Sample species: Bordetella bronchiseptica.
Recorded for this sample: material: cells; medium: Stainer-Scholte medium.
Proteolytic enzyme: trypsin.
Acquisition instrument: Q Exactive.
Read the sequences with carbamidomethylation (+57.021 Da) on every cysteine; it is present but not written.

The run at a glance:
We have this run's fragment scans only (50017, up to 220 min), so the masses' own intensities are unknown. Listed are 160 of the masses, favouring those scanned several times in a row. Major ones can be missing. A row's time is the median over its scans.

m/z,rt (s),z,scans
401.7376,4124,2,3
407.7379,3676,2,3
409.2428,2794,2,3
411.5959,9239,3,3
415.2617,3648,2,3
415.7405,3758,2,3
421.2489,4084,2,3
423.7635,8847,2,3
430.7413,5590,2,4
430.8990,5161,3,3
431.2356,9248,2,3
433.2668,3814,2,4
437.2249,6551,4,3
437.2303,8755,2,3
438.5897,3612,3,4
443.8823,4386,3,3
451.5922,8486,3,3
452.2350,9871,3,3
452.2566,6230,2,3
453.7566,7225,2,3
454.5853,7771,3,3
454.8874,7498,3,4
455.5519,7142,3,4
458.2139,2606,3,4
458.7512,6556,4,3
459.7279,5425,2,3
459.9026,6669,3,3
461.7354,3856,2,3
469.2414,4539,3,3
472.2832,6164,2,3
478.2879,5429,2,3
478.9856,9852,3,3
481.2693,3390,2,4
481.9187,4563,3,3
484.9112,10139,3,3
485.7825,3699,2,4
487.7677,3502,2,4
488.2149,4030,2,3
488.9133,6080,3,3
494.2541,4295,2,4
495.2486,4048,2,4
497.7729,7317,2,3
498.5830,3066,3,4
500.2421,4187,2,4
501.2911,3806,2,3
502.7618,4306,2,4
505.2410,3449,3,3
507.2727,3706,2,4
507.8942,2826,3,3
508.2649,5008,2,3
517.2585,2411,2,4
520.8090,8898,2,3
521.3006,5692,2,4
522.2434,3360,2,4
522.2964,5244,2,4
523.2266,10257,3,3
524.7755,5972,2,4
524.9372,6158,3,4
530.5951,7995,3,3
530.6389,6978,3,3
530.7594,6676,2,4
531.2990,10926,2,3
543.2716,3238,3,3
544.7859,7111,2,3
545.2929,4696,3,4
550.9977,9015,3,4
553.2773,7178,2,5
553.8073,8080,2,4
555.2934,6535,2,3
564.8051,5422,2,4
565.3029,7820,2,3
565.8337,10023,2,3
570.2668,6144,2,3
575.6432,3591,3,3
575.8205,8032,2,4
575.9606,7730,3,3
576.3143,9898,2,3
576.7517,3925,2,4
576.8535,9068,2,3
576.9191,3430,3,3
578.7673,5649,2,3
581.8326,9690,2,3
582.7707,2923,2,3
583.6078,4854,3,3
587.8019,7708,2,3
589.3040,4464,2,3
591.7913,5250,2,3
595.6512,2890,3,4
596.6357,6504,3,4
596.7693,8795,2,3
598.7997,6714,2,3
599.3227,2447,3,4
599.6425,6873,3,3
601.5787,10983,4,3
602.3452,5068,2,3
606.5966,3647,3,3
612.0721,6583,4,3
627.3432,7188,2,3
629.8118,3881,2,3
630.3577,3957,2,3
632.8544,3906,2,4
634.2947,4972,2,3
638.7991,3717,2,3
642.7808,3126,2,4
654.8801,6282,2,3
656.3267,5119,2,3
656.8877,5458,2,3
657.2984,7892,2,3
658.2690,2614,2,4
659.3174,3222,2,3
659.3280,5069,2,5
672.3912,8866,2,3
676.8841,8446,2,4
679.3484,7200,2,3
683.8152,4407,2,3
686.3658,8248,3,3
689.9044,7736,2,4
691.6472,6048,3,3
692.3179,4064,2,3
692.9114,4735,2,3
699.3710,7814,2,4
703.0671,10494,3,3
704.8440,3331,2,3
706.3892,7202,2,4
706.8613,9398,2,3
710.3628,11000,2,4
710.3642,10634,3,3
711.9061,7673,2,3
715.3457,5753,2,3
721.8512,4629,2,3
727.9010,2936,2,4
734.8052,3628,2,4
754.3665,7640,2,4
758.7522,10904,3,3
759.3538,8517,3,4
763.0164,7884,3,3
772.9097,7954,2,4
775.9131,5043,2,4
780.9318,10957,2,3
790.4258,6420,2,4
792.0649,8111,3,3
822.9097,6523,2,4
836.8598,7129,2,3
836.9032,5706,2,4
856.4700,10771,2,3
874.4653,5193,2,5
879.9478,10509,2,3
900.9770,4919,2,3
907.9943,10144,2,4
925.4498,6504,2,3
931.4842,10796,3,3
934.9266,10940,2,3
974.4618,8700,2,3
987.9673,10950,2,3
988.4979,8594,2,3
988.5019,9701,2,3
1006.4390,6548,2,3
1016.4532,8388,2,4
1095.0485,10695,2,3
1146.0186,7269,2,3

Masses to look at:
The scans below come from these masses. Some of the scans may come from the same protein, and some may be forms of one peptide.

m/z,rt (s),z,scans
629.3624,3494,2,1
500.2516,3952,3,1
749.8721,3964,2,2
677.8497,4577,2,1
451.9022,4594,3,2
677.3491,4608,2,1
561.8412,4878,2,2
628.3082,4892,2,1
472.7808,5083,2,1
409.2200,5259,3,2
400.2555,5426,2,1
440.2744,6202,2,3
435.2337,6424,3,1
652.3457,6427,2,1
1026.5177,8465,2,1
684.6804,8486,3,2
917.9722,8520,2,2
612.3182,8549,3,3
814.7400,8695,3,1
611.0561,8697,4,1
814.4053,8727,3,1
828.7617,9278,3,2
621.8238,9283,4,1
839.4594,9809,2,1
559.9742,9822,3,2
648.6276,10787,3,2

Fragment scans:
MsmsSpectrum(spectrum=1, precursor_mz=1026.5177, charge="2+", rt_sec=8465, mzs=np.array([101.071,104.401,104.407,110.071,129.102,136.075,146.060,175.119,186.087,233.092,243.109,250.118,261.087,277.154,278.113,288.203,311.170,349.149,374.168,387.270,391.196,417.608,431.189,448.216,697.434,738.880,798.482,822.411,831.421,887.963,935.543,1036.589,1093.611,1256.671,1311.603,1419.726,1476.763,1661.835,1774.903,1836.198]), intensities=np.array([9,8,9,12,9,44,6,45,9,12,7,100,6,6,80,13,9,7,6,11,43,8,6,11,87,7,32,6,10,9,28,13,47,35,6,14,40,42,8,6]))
Potential peptides:
1) NYIGQGYYGTHTPNVVLR (high, 99%)
Protein: Glycine dehydrogenase (decarboxylating) (gcvP, Q7WP29)
Fragment ions: y1 175.119, y2 288.203, y3 387.270, y6 697.434, y7 798.482, y8 935.543, y9 1036.589, y10 1093.611, y11 1256.671, y12 1419.726, y13 1476.763, y13^2+ 738.880, y15 1661.835, y15^2+ 831.421, y16 1774.903, y16^2+ 887.963, b2 278.113, b3 391.196, b4 448.216, y15-18^2+ 822.411, b2-17 261.087, b3-17 374.168, b4-17 431.189, a2 250.118, int(GQ) 186.087, int(GQG) 243.109, int(YI) 277.154, int(PNV) 311.170, int(QGY) 349.149, imm. Q 101.071, imm. H 110.071, imm. Y 136.075

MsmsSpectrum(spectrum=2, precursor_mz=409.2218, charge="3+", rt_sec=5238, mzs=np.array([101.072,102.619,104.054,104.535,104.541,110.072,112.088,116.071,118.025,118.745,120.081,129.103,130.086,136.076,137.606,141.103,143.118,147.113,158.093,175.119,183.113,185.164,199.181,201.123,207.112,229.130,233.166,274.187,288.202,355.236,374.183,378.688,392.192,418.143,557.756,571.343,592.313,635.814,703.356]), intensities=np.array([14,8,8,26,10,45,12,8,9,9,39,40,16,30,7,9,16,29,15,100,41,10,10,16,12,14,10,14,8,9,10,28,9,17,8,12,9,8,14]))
Potential peptides: unidentified

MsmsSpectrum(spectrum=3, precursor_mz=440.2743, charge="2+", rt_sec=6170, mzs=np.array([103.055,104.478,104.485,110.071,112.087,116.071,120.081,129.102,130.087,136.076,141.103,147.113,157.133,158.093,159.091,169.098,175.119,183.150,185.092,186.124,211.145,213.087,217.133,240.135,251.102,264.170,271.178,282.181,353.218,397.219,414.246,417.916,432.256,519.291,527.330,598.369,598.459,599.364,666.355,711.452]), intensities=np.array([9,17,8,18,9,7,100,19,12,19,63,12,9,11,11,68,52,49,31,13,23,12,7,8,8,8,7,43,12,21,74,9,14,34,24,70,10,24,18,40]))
Potential peptides:
1) APLALPAAR (high, 99%)
Protein: Glycine dehydrogenase (decarboxylating) (gcvP, Q7WP29)
Fragment ions: y1 175.119, y4 414.246, y5 527.330, y5^2+ 264.170, y6 598.369, y7 711.452, b2 169.098, b3 282.181, b4 353.218, y1-17 158.093, y4-17 397.219, a2 141.103, int(PL-28) 183.150, int(PL) 211.145, int(PAA) 240.135, imm. R-17 112.087

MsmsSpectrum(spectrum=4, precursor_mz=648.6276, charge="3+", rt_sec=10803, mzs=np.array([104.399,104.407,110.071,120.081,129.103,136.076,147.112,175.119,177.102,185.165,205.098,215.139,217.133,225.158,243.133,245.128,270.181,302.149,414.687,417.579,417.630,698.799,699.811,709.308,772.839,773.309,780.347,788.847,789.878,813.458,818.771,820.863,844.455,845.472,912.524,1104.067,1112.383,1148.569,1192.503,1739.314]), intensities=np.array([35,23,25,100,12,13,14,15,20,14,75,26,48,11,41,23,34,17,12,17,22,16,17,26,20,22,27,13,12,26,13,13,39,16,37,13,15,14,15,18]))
Potential peptides:
1) FGVPFGFGGPHAGFM[+15.9949]SCR (fairly high, 90%)
Protein: Glycine dehydrogenase (decarboxylating) (gcvP, Q7WP29)
Fragment ions: y1 175.119, y6 773.309, y11 1192.503, y13^2+ 698.799, y15^2+ 820.863, b2 205.098, y6-64 709.308, y7-64 780.347, a2 177.102, int(PFG) 302.149, imm. H 110.071, imm. F 120.081

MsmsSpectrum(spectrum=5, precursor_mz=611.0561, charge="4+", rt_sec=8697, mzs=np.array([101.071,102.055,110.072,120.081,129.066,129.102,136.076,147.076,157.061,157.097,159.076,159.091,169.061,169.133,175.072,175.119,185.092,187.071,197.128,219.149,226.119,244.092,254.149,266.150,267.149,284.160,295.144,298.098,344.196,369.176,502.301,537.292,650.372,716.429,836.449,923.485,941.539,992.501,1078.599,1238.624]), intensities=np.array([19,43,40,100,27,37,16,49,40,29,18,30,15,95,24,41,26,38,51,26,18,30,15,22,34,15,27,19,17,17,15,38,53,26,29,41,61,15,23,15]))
Potential peptides:
1) SSSPVFFVSQHCHPQTLEVVR (fairly high, 90%)
Protein: Glycine dehydrogenase (decarboxylating) (gcvP, Q7WP29)
Fragment ions: y1 175.119, y4 502.301, y6 716.429, y8 941.539, y9 1078.599, y10 1238.624, y16^2+ 992.501, b2 175.072, b2-18 157.061, b3-18 244.092, a2 147.076, int(SPV-18) 266.150, int(SPV) 284.160, int(PVF) 344.196, imm. Q 101.071, imm. E 102.055, imm. H 110.072, imm. F 120.081

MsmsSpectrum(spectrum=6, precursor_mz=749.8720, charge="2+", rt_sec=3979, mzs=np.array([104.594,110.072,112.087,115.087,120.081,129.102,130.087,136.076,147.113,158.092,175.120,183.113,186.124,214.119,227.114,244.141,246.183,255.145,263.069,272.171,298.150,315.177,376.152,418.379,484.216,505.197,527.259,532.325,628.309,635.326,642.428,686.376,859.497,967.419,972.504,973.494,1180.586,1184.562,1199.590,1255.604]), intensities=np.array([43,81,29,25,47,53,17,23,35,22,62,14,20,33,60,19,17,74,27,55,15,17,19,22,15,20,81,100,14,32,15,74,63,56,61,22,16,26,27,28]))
Potential peptides:
1) SRAPDTHSDFIPR (high, 99%)
Protein: Glycine dehydrogenase (decarboxylating) (gcvP, Q7WP29)
Fragment ions: y1 175.120, y2 272.171, y4 532.325, y8 972.504, y10 1184.562, y11 1255.604, b2 244.141, b3 315.177, b5 527.259, b6 628.309, b9 967.419, b9^2+ 484.216, y1-17 158.092, y2-17 255.145, b2-17 227.114, b3-17 298.150, imm. H 110.072, imm. R-17 112.087, imm. F 120.081

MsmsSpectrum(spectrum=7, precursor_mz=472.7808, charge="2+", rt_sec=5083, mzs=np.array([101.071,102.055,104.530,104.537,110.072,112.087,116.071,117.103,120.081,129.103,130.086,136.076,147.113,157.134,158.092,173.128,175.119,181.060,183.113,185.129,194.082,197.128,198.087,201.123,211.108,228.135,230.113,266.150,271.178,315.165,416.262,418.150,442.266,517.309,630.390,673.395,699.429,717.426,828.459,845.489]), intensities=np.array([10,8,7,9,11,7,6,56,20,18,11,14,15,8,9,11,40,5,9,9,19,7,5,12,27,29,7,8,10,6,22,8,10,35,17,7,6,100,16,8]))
Potential peptides:
1) VQSLTGALR (high, 99%)
Protein: Glycine dehydrogenase (decarboxylating) (gcvP, Q7WP29)
Fragment ions: y1 175.119, y4 416.262, y5 517.309, y6 630.390, y7 717.426, y8 845.489, b2 228.135, b3 315.165, y1-17 158.092, y2-17 271.178, y8-17 828.459, b2-17 211.108, int(AL-28) 157.134, int(SL-28) 173.128, int(SL-18) 183.113, int(AL) 185.129, int(SL) 201.123, int(TGA) 230.113, imm. Q 101.071, imm. R-17 112.087

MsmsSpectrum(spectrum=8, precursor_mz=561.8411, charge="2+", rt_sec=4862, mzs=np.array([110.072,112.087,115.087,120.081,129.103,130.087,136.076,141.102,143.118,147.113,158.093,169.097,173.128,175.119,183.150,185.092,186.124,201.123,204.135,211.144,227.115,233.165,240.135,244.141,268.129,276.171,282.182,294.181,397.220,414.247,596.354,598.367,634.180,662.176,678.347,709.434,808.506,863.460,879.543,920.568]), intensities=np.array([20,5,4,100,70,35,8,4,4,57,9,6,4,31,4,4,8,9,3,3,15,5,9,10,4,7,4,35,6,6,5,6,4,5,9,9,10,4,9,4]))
Compared with scan 3, this peptide measures about 243.13 Da heavier. Recurring here: scan 3's y1, y4 and y6. Shifted by that mass: that scan's b4 to 596.354 (b6 here).
Potential peptides:
1) SRAPLALPAAR (high, 99%)
Protein: Glycine dehydrogenase (decarboxylating) (gcvP, Q7WP29)
Fragment ions: y1 175.119, y4 414.247, y6 598.367, y8 808.506, y9 879.543, b2 244.141, b6 596.354, b7 709.434, y1-17 158.093, y4-17 397.220, b2-17 227.115, int(PAA) 240.135, int(APL) 282.182, imm. R-17 112.087

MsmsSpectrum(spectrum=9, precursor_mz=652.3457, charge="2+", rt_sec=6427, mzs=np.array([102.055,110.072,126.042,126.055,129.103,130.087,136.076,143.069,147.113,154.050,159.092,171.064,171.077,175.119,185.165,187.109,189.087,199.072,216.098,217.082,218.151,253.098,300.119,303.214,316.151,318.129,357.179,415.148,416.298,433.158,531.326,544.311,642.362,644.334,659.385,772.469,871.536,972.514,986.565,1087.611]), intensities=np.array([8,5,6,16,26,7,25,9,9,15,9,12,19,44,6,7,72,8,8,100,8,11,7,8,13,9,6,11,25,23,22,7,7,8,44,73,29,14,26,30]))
Potential peptides:
1) SETDVLQDLKR (high, 99%)
Protein: Glycine dehydrogenase (decarboxylating) (gcvP, Q7WP29)
Fragment ions: y1 175.119, y2 303.214, y3 416.298, y4 531.326, y5 659.385, y6 772.469, y7 871.536, y8 986.565, y9 1087.611, y9^2+ 544.311, b2 217.082, b3 318.129, b4 433.158, y5-17 642.362, b2-18 199.072, b3-18 300.119, b4-18 415.148, a2 189.087, int(TDV) 316.151, int(LQD) 357.179, imm. E 102.055

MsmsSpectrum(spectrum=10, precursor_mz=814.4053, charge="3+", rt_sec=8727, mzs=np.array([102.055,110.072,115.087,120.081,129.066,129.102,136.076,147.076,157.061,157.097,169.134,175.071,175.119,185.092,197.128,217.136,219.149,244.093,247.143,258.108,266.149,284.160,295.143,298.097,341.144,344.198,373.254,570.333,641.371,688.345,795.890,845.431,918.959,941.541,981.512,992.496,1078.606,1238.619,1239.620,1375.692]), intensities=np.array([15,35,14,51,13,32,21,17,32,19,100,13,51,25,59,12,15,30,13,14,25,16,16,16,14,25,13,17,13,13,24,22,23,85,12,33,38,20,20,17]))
The same neutral mass as scan 5, in a different charge state. Recurring here: scan 5's b2, y1, y8, y9, y10 and y16^2+.
Potential peptides:
1) SSSPVFFVSQHCHPQTLEVVR (high, 99%)
Protein: Glycine dehydrogenase (decarboxylating) (gcvP, Q7WP29)
Fragment ions: y1 175.119, y3 373.254, y8 941.541, y9 1078.606, y10 1238.619, y11 1375.692, y11^2+ 688.345, y13^2+ 795.890, y14^2+ 845.431, y15^2+ 918.959, y16^2+ 992.496, b2 175.071, b2-18 157.061, b3-18 244.093, b4-18 341.144, a2 147.076, int(SP-28) 157.097, int(PV-28) 169.134, int(SP) 185.092, int(PV) 197.128, int(VF-28) 219.149, int(VF) 247.143, int(SPV-18) 266.149, int(SPV) 284.160, int(FF) 295.143, int(HC) 298.097, int(PVF) 344.198, imm. E 102.055, imm. H 110.072, imm. F 120.081, y10 isotope 1239.620

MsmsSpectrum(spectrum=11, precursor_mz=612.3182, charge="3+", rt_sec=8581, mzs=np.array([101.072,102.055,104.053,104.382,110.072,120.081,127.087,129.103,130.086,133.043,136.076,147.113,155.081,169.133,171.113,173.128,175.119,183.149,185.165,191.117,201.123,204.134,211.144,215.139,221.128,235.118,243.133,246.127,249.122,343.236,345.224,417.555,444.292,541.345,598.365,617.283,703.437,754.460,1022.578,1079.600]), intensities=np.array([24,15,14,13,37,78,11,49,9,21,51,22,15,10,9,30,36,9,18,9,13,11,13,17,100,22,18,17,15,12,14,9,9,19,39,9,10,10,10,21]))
Potential peptides:
1) TFCIPHGGGGPGVGPVAVR (high, 99%)
Protein: Glycine dehydrogenase (decarboxylating) (gcvP, Q7WP29)
Fragment ions: y1 175.119, y3 345.224, y4 444.292, y5 541.345, y6 598.365, y8 754.460, y12 1022.578, y13 1079.600, b2 249.122, a2 221.128, int(GP-28) 127.087, int(GP) 155.081, int(VA) 171.113, int(IP-28) 183.149, int(IP) 211.144, int(PH) 235.118, imm. H 110.072, imm. F 120.081, imm. C(cam) 133.043

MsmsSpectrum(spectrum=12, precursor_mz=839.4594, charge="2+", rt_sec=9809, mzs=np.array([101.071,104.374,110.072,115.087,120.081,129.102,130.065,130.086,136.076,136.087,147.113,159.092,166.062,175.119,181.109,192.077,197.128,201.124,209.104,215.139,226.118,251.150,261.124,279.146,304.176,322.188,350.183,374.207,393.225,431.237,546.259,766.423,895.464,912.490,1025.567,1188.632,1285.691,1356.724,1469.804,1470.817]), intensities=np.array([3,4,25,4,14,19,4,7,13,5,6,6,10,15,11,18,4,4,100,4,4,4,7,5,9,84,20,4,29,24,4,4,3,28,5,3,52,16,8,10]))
Potential peptides:
1) AHLAPYLPGVLDAQGR (high, 99%)
Protein: Glycine dehydrogenase (decarboxylating) (gcvP, Q7WP29)
Fragment ions: y1 175.119, y4 431.237, y5 546.259, y9 912.490, y10 1025.567, y11 1188.632, y12 1285.691, y13 1356.724, y14 1469.804, b2 209.104, b3 322.188, b4 393.225, b7 766.423, y9-17 895.464, b3-18 304.176, a2 181.109, int(HL) 251.150, int(PY) 261.124, int(PYL) 374.207, imm. Q 101.071, imm. H 110.072, imm. Y 136.076, y14 isotope 1470.817

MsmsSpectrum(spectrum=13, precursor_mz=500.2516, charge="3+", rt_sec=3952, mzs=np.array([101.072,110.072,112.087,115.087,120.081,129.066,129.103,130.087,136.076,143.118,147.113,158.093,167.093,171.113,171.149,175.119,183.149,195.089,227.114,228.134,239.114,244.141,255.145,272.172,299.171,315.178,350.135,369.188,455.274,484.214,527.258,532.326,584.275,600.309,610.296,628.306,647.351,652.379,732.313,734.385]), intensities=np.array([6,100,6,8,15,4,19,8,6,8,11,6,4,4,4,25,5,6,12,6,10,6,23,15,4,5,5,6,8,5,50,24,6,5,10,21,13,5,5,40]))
The same neutral mass as scan 6, in a different charge state and at about the same time. Shared peaks include scan 6's b2, b3, b5, b6, b9^2+, y1, y2 and y4.
Potential peptides:
1) SRAPDTHSDFIPR (high, 99%)
Protein: Glycine dehydrogenase (decarboxylating) (gcvP, Q7WP29)
Fragment ions: y1 175.119, y2 272.172, y4 532.326, y5 647.351, y6 734.385, b2 244.141, b3 315.178, b3^2+ 158.093, b5 527.258, b6 628.306, b9^2+ 484.214, y2-17 255.145, y10-17^2+ 584.275, b2-17 227.114, b6-18 610.296, a6 600.309, int(TH) 239.114, int(SDF) 350.135, imm. H 110.072, imm. R-17 112.087, imm. F 120.081

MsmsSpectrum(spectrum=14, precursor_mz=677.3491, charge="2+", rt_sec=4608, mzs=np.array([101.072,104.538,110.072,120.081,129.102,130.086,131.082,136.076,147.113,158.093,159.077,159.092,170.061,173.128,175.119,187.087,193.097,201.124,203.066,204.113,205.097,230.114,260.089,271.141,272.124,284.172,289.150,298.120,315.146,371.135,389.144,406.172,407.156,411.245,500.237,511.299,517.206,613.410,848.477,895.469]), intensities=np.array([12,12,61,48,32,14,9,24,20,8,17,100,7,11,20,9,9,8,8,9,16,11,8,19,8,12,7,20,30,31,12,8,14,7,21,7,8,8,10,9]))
Potential peptides:
1) FGSDVSHLNLHK (high, 99%)
Protein: Glycine dehydrogenase (decarboxylating) (gcvP, Q7WP29)
Fragment ions: y1 147.113, y2 284.172, y4 511.299, y7 848.477, b2 205.097, b4 407.156, y1-18 129.102, y1-17 130.086, b2-18 187.087, b4-18 389.144, int(GSD) 260.089, imm. H 110.072, imm. F 120.081

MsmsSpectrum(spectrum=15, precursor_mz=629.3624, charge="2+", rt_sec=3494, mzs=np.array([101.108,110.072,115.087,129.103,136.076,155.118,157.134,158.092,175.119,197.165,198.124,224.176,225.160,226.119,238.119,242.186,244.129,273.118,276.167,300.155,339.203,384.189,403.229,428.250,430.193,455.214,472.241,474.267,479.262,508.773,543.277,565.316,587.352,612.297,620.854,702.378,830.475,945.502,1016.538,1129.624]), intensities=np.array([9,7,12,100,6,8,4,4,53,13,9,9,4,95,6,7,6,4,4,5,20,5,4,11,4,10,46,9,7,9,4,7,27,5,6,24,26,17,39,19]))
Potential peptides:
1) KLADKDLALDR (high, 99%)
Protein: Glycine dehydrogenase (decarboxylating) (gcvP, Q7WP29)
Fragment ions: y1 175.119, y3 403.229, y4 474.267, y5 587.352, y6 702.378, y7 830.475, y8 945.502, y9 1016.538, y9^2+ 508.773, y10 1129.624, y10^2+ 565.316, b2 242.186, b4 428.250, y1-17 158.092, y2-17 273.118, b2-18 224.176, b2-17 225.160, a1 101.108, parent-17^2+ 620.854, int(DK) 244.129, int(LAD) 300.155, int(ADKD) 430.193, int(DKDL) 472.241

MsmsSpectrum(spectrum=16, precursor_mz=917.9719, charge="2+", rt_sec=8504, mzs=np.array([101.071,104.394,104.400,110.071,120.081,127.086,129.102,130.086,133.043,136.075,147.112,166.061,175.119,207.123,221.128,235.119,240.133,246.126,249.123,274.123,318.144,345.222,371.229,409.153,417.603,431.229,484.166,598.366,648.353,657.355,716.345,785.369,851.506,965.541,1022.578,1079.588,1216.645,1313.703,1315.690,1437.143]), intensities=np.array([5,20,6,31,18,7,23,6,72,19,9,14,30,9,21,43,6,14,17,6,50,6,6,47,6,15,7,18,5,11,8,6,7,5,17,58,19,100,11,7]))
Same neutral mass as scan 11, at another charge. The peaks in common include that scan's b2, y1, y3, y6, y12 and y13.
Potential peptides:
1) TFCIPHGGGGPGVGPVAVR (high, 99%)
Protein: Glycine dehydrogenase (decarboxylating) (gcvP, Q7WP29)
Fragment ions: y1 175.119, y3 345.222, y6 598.366, y9 851.506, y11 965.541, y12 1022.578, y13 1079.588, y14 1216.645, y15 1313.703, y15^2+ 657.355, b2 249.123, b3 409.153, a2 221.128, int(PH-28) 207.123, int(PH) 235.119, int(CI-28) 246.126, int(CI) 274.123, imm. H 110.071, imm. F 120.081, imm. C(cam) 133.043

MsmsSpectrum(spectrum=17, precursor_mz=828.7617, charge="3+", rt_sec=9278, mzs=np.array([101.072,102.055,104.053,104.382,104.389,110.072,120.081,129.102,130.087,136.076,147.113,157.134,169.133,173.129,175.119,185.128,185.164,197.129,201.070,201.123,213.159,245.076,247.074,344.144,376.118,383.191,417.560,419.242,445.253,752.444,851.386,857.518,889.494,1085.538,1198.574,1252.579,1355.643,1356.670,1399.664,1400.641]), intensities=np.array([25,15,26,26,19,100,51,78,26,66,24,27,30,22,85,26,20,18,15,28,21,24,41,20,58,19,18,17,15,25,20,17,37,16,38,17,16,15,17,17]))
Potential peptides:
1) RQGPILSHPVFSSVQSETDMLR (fairly high, 90%)
Protein: Glycine dehydrogenase (decarboxylating) (gcvP, Q7WP29)
Fragment ions: y1 175.119, y3 419.242, y7 851.386, y11 1252.579, y12 1399.664, b7 752.444, b8 889.494, b8^2+ 445.253, imm. Q 101.072, imm. E 102.055, imm. M 104.053, imm. H 110.072, imm. F 120.081

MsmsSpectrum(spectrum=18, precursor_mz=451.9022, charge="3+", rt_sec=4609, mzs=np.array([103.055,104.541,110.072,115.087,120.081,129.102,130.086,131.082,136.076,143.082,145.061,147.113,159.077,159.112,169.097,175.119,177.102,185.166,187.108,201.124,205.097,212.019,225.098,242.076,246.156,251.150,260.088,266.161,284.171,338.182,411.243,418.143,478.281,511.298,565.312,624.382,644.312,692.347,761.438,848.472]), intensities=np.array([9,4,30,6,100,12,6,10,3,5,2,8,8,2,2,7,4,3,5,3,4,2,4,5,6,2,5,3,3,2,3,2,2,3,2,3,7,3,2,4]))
The same neutral mass as scan 14, at another charge and at about the same time. Recurring here: scan 14's b2, y1, y2, y4 and y7.
Potential peptides:
1) FGSDVSHLNLHK (high, 99%)
Protein: Glycine dehydrogenase (decarboxylating) (gcvP, Q7WP29)
Fragment ions: y1 147.113, y2 284.171, y4 511.298, y5 624.382, y6 761.438, y7 848.472, b2 205.097, y1-18 129.102, y1-17 130.086, y2-18 266.161, a2 177.102, int(GS) 145.061, int(VS-28) 159.112, int(VS-18) 169.097, int(VS) 187.108, int(SH) 225.098, int(GSD-18) 242.076, int(HL) 251.150, int(GSD) 260.088, int(SHL) 338.182, imm. H 110.072, imm. F 120.081

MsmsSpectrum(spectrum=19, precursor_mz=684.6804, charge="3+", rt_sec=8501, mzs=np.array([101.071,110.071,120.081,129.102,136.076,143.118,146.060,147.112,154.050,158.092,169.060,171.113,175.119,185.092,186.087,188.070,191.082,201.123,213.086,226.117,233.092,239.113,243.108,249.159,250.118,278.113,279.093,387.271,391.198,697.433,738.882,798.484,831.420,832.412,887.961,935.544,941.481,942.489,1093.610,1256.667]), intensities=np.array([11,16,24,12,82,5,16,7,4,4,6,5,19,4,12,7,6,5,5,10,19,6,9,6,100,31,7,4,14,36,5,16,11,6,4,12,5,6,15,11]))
The same neutral mass as scan 1, in a different charge state. Recurring here: scan 1's y6, y7, y8, y10, y11, y13^2+, y15^2+ and y16^2+.
Potential peptides:
1) NYIGQGYYGTHTPNVVLR (high, 99%)
Protein: Glycine dehydrogenase (decarboxylating) (gcvP, Q7WP29)
Fragment ions: y1 175.119, y3 387.271, y6 697.433, y7 798.484, y8 935.544, y10 1093.610, y11 1256.667, y13^2+ 738.882, y15^2+ 831.420, y16^2+ 887.961, b2 278.113, b3 391.198, y1-17 158.092, a2 250.118, int(IG-28) 143.118, int(IG) 171.113, int(GQ) 186.087, int(TH) 239.113, int(GQG) 243.108, imm. Q 101.071, imm. H 110.071, imm. Y 136.076

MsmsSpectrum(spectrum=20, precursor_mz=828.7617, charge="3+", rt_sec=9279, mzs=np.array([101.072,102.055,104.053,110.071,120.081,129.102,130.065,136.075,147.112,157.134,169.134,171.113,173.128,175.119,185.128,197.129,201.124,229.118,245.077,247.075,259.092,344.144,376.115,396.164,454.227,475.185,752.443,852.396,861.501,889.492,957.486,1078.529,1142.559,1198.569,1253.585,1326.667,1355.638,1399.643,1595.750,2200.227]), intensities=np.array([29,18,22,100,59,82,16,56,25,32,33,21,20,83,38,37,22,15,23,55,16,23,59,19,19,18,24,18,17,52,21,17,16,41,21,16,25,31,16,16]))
The same precursor as scan 17 and at about the same time. Recurring here: that scan's b7, b8, y1 and y12.
Potential peptides:
1) RQGPILSHPVFSSVQSETDMLR (low, 60%)
2) anything else (low, 40%)
Protein: Glycine dehydrogenase (decarboxylating) (gcvP, Q7WP29), if the peptide is right
Fragment ions: y1 175.119, y9 1078.529, y12 1399.643, y14 1595.750, b7 752.443, b8 889.492, a8 861.501, imm. Q 101.072, imm. E 102.055, imm. M 104.053, imm. H 110.071, imm. F 120.081

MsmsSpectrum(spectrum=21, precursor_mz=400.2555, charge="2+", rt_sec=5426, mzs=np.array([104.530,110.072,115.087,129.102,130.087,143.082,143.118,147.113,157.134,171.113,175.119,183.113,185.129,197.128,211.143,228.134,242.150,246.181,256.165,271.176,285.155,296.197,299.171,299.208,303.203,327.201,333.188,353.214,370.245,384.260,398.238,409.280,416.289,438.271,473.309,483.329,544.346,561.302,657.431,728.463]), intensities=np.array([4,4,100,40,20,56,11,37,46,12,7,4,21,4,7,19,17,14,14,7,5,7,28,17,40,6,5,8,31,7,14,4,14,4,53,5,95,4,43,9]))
Potential peptides:
1) AALAGLGVK (high, 99%)
Protein: Glycine dehydrogenase (decarboxylating) (gcvP, Q7WP29)
Fragment ions: y1 147.113, y2 246.181, y3 303.203, y4 416.289, y5 473.309, y6 544.346, y7 657.431, y8 728.463, b2 143.082, b3 256.165, b4 327.201, y1-18 129.102, y1-17 130.087, a2 115.087, a4 299.208, int(GL-28) 143.118, int(AL-28) 157.134, int(GL) 171.113, int(AL) 185.129, int(GLG) 228.134, int(LAG) 242.150, int(AGLG) 299.171

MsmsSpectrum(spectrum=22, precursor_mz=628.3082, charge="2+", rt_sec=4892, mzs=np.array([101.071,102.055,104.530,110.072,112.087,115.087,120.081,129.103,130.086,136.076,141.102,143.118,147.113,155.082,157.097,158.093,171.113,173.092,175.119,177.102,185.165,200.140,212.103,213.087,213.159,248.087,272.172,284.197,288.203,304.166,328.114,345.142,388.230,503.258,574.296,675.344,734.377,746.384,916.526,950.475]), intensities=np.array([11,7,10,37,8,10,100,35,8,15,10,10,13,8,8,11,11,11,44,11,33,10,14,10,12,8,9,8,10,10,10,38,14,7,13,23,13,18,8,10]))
Against scan 13, this peptide measures about 243.13 Da lighter. Shared peaks include scan 13's y1, y2 and y6.
Potential peptides:
1) APDTHSDFIPR (fairly high, 90%)
Protein: Glycine dehydrogenase (decarboxylating) (gcvP, Q7WP29)
Fragment ions: y1 175.119, y2 272.172, y6 734.377, y1-17 158.093, a2 141.102, imm. H 110.072, imm. R-17 112.087, imm. F 120.081

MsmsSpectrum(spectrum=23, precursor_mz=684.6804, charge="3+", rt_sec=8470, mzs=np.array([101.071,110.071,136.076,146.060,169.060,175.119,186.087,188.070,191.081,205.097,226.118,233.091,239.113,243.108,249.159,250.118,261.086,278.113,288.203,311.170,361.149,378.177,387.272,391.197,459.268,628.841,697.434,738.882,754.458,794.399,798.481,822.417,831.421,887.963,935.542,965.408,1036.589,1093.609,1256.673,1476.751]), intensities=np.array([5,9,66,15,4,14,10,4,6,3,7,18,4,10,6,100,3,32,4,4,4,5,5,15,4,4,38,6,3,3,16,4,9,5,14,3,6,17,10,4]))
The same precursor as scan 19. The peaks in common include scan 19's y6, y7, y8, y10, y11, y13^2+, y15^2+ and y16^2+.
Potential peptides:
1) NYIGQGYYGTHTPNVVLR (high, 99%)
Protein: Glycine dehydrogenase (decarboxylating) (gcvP, Q7WP29)
Fragment ions: y1 175.119, y2 288.203, y3 387.272, y6 697.434, y7 798.481, y8 935.542, y9 1036.589, y10 1093.609, y11 1256.673, y11^2+ 628.841, y13 1476.751, y13^2+ 738.882, y15^2+ 831.421, y16^2+ 887.963, b2 278.113, b3 391.197, y8-18^2+ 459.268, y14-17^2+ 794.399, y15-18^2+ 822.417, b2-17 261.086, a2 250.118, int(GQ) 186.087, int(TH) 239.113, int(GQG) 243.108, int(PNV) 311.170, imm. Q 101.071, imm. H 110.071, imm. Y 136.076

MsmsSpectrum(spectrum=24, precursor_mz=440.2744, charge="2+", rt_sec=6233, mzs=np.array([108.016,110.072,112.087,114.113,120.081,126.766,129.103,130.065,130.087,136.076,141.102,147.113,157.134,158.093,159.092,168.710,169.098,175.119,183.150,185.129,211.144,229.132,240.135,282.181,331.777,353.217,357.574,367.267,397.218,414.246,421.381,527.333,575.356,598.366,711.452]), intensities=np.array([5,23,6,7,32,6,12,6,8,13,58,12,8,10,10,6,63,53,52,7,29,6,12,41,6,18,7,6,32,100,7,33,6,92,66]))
Same precursor as scan 3. Shared peaks include that scan's b2, b3, b4, y1, y4, y5, y6 and y7.
Potential peptides:
1) APLALPAAR (high, 99%)
Protein: Glycine dehydrogenase (decarboxylating) (gcvP, Q7WP29)
Fragment ions: y1 175.119, y4 414.246, y5 527.333, y6 598.366, y7 711.452, b2 169.098, b3 282.181, b4 353.217, y1-17 158.093, y2-17 229.132, y4-17 397.218, a2 141.102, int(LA-28) 157.134, int(PL-28) 183.150, int(LA) 185.129, int(PL) 211.144, int(PAA) 240.135, imm. R-17 112.087

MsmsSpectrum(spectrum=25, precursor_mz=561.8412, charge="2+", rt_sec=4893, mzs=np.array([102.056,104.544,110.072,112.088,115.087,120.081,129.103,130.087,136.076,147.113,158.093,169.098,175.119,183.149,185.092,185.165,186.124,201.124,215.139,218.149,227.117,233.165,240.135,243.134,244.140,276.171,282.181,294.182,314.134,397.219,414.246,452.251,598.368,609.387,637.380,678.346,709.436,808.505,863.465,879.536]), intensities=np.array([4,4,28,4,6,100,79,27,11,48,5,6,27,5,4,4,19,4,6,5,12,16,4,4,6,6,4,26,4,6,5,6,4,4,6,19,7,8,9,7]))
Same precursor as scan 8. The peaks in common include that scan's b2, b7, y1, y4, y6, y8 and y9.
Potential peptides:
1) SRAPLALPAAR (high, 99%)
Protein: Glycine dehydrogenase (decarboxylating) (gcvP, Q7WP29)
Fragment ions: y1 175.119, y4 414.246, y6 598.368, y8 808.505, y9 879.536, b2 244.140, b7 709.436, y1-17 158.093, y4-17 397.219, b2-17 227.117, imm. R-17 112.088

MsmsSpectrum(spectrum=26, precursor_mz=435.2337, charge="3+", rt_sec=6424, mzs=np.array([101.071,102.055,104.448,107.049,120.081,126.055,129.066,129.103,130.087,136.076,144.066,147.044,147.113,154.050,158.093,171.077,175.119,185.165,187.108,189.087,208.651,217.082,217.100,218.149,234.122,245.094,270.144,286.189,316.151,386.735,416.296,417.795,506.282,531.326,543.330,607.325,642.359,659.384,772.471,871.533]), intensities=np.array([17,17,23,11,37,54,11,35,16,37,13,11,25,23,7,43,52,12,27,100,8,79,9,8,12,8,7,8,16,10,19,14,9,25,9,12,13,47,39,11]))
Same neutral mass as scan 9, in a different charge state and at about the same time. Recurring here: scan 9's b2, y1, y3, y4, y5, y6 and y7.
Potential peptides:
1) SETDVLQDLKR (high, 99%)
Protein: Glycine dehydrogenase (decarboxylating) (gcvP, Q7WP29)
Fragment ions: y1 175.119, y3 416.296, y3^2+ 208.651, y4 531.326, y5 659.384, y6 772.471, y6^2+ 386.735, y7 871.533, b2 217.082, y1-17 158.093, y2-17 286.189, y5-17 642.359, a2 189.087, int(TDV) 316.151, imm. Q 101.071, imm. E 102.055

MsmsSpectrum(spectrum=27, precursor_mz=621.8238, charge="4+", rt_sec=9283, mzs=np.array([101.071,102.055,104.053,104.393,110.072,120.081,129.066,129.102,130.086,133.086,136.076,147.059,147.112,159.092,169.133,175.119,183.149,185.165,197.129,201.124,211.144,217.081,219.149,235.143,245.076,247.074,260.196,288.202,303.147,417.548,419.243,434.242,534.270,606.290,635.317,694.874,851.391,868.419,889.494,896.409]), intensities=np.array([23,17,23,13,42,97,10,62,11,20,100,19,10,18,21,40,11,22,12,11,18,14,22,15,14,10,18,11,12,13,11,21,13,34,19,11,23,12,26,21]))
The same neutral mass as scan 17, at another charge and at about the same time. The peaks in common include that scan's b8, y1, y3 and y7.
Potential peptides:
1) RQGPILSHPVFSSVQSETDMLR (fairly high, 90%)
Protein: Glycine dehydrogenase (decarboxylating) (gcvP, Q7WP29)
Fragment ions: y1 175.119, y2 288.202, y3 419.243, y4 534.270, y5 635.317, y7 851.391, b8 889.494, b13-18^2+ 694.874, imm. Q 101.071, imm. E 102.055, imm. M 104.053, imm. H 110.072, imm. F 120.081

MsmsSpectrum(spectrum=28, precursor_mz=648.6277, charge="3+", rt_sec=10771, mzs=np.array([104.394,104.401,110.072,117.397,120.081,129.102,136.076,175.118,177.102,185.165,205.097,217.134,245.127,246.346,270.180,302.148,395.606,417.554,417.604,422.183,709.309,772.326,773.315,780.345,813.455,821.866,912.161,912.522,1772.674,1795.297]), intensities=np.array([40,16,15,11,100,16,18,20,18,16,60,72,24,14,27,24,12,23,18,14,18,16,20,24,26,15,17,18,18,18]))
Same precursor as scan 4. The peaks in common include that scan's b2, y1 and y6.
Potential peptides:
1) FGVPFGFGGPHAGFM[+15.9949]SCR (fairly high, 90%)
Protein: Glycine dehydrogenase (decarboxylating) (gcvP, Q7WP29)
Fragment ions: y1 175.118, y3 422.183, y6 773.315, y14^2+ 772.326, b2 205.097, y6-64 709.309, y7-64 780.345, a2 177.102, int(PFG) 302.148, imm. H 110.072, imm. F 120.081

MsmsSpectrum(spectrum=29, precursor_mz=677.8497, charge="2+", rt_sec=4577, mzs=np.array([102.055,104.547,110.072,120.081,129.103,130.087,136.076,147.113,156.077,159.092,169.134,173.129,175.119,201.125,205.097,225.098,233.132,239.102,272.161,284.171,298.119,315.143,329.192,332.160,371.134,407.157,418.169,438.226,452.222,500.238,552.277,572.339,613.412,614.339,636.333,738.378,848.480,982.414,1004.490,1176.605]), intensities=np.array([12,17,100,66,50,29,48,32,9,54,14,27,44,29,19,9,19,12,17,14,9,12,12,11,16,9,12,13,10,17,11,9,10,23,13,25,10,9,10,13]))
Potential peptides:
1) FGSDVSHLNLHK via the M+1 peak (medium, 80%)
2) anything else (very low, 20%)
Protein: Glycine dehydrogenase (decarboxylating) (gcvP, Q7WP29), if the peptide is right
Fragment ions: y1 147.113, y2 284.171, y7 848.480, b2 205.097, b4 407.157, y1-18 129.103, y1-17 130.087, imm. H 110.072, imm. F 120.081

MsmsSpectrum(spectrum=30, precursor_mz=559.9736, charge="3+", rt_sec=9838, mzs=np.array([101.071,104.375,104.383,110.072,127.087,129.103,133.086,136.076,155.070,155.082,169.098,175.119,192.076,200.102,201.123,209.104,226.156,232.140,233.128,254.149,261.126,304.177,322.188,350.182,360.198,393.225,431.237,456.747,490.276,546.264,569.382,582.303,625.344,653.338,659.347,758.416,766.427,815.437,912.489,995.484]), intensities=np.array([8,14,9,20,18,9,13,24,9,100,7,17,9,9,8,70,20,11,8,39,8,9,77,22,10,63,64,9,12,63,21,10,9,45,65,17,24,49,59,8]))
The same neutral mass as scan 12, in a different charge state and at about the same time. Recurring here: that scan's b2, b3, b4, b7, y1, y4, y5 and y9.
Potential peptides:
1) AHLAPYLPGVLDAQGR (high, 99%)
Protein: Glycine dehydrogenase (decarboxylating) (gcvP, Q7WP29)
Fragment ions: y1 175.119, y2 232.140, y3 360.198, y4 431.237, y5 546.264, y6 659.347, y7 758.416, y8 815.437, y9 912.489, y9^2+ 456.747, b2 209.104, b3 322.188, b4 393.225, b5 490.276, b6 653.338, b7 766.427, b3-18 304.177, a6 625.344, int(PG-28) 127.087, int(PG) 155.082, int(AP) 169.098, int(AQ) 200.102, int(PGV) 254.149, imm. Q 101.071, imm. H 110.072, imm. Y 136.076

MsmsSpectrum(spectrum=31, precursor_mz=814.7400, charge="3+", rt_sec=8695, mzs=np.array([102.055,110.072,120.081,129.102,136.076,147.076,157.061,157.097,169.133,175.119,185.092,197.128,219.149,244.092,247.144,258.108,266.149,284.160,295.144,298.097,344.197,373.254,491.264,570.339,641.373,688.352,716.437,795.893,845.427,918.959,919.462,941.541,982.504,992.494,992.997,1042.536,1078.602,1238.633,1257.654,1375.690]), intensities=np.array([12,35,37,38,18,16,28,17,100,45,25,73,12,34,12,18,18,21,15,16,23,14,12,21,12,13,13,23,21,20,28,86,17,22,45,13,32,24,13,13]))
Potential peptides:
1) SSSPVFFVSQHCHPQTLEVVR via the M+1 peak (high, 99%)
Protein: Glycine dehydrogenase (decarboxylating) (gcvP, Q7WP29)
Fragment ions: y1 175.119, y3 373.254, y6 716.437, y8 941.541, y9 1078.602, y10 1238.633, y11 1375.690, y11^2+ 688.352, y13^2+ 795.893, y14^2+ 845.427, y15^2+ 918.959, y16^2+ 992.494, b2-18 157.061, b3-18 244.092, a2 147.076, int(SP-28) 157.097, int(PV-28) 169.133, int(SP) 185.092, int(PV) 197.128, int(VF-28) 219.149, int(VF) 247.144, int(SPV-18) 266.149, int(SPV) 284.160, int(FF) 295.144, int(HC) 298.097, int(PVF) 344.197, int(PVFF) 491.264, imm. E 102.055, imm. H 110.072, imm. F 120.081, y15^2+ isotope 919.462, y16^2+ isotope 992.997

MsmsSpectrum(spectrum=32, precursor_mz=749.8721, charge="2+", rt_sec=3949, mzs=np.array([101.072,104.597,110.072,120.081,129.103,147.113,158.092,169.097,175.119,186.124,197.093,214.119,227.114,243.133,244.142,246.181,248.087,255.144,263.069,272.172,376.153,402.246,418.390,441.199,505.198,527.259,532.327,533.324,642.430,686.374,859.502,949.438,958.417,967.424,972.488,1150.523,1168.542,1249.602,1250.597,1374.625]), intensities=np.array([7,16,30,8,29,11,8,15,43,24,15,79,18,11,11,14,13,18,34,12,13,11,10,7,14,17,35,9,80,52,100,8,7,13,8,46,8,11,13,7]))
The same precursor as scan 6. Recurring here: scan 6's b2, b5, b9, y1, y2, y4 and y8.
Potential peptides:
1) SRAPDTHSDFIPR (fairly high, 90%)
Protein: Glycine dehydrogenase (decarboxylating) (gcvP, Q7WP29)
Fragment ions: y1 175.119, y2 272.172, y4 532.327, y8 972.488, b2 244.142, b5 527.259, b9 967.424, y1-17 158.092, y2-17 255.144, b2-17 227.114, imm. H 110.072, imm. F 120.081

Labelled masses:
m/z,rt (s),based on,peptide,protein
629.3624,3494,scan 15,KLADKDLALDR,gcvP
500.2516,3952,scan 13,SRAPDTHSDFIPR,gcvP
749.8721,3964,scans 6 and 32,SRAPDTHSDFIPR,gcvP
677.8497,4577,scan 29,FGSDVSHLNLHK via the M+1 peak (uncertain),"gcvP, if the peptide is right"
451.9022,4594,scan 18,FGSDVSHLNLHK,gcvP
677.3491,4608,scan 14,FGSDVSHLNLHK,gcvP
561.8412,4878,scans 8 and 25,SRAPLALPAAR,gcvP
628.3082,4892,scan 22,APDTHSDFIPR,gcvP
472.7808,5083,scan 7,VQSLTGALR,gcvP
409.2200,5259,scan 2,unknown,-
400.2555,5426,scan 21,AALAGLGVK,gcvP
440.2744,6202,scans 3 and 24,APLALPAAR,gcvP
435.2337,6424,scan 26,SETDVLQDLKR,gcvP
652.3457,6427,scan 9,SETDVLQDLKR,gcvP
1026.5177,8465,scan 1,NYIGQGYYGTHTPNVVLR,gcvP
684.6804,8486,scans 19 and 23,NYIGQGYYGTHTPNVVLR,gcvP
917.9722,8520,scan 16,TFCIPHGGGGPGVGPVAVR,gcvP
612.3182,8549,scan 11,TFCIPHGGGGPGVGPVAVR,gcvP
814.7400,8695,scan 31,SSSPVFFVSQHCHPQTLEVVR via the M+1 peak,gcvP
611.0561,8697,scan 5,SSSPVFFVSQHCHPQTLEVVR,gcvP
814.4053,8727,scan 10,SSSPVFFVSQHCHPQTLEVVR,gcvP
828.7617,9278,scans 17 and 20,RQGPILSHPVFSSVQSETDMLR,gcvP
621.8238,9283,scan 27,RQGPILSHPVFSSVQSETDMLR,gcvP
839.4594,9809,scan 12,AHLAPYLPGVLDAQGR,gcvP
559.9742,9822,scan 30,AHLAPYLPGVLDAQGR,gcvP
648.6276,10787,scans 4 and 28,FGVPFGFGGPHAGFM[+15.9949]SCR,gcvP

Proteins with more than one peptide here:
- Scans 1, 3, 4, 5, 6, 7, 8, 9, 10, 11, 12, 13, 14, 15, 16, 17, 18, 19, 21, 22, 23, 24, 25, 26, 27, 28, 30, 31 and 32: 15 peptides of Glycine dehydrogenase (decarboxylating) (gcvP, Q7WP29). These scans cover residues 2-14, 49-70, 80-97, 164-184, 267-284, 358-375, 462-483, 487-497 and 690-736 of its 954 residues. Scans 20 and 29 may belong here too.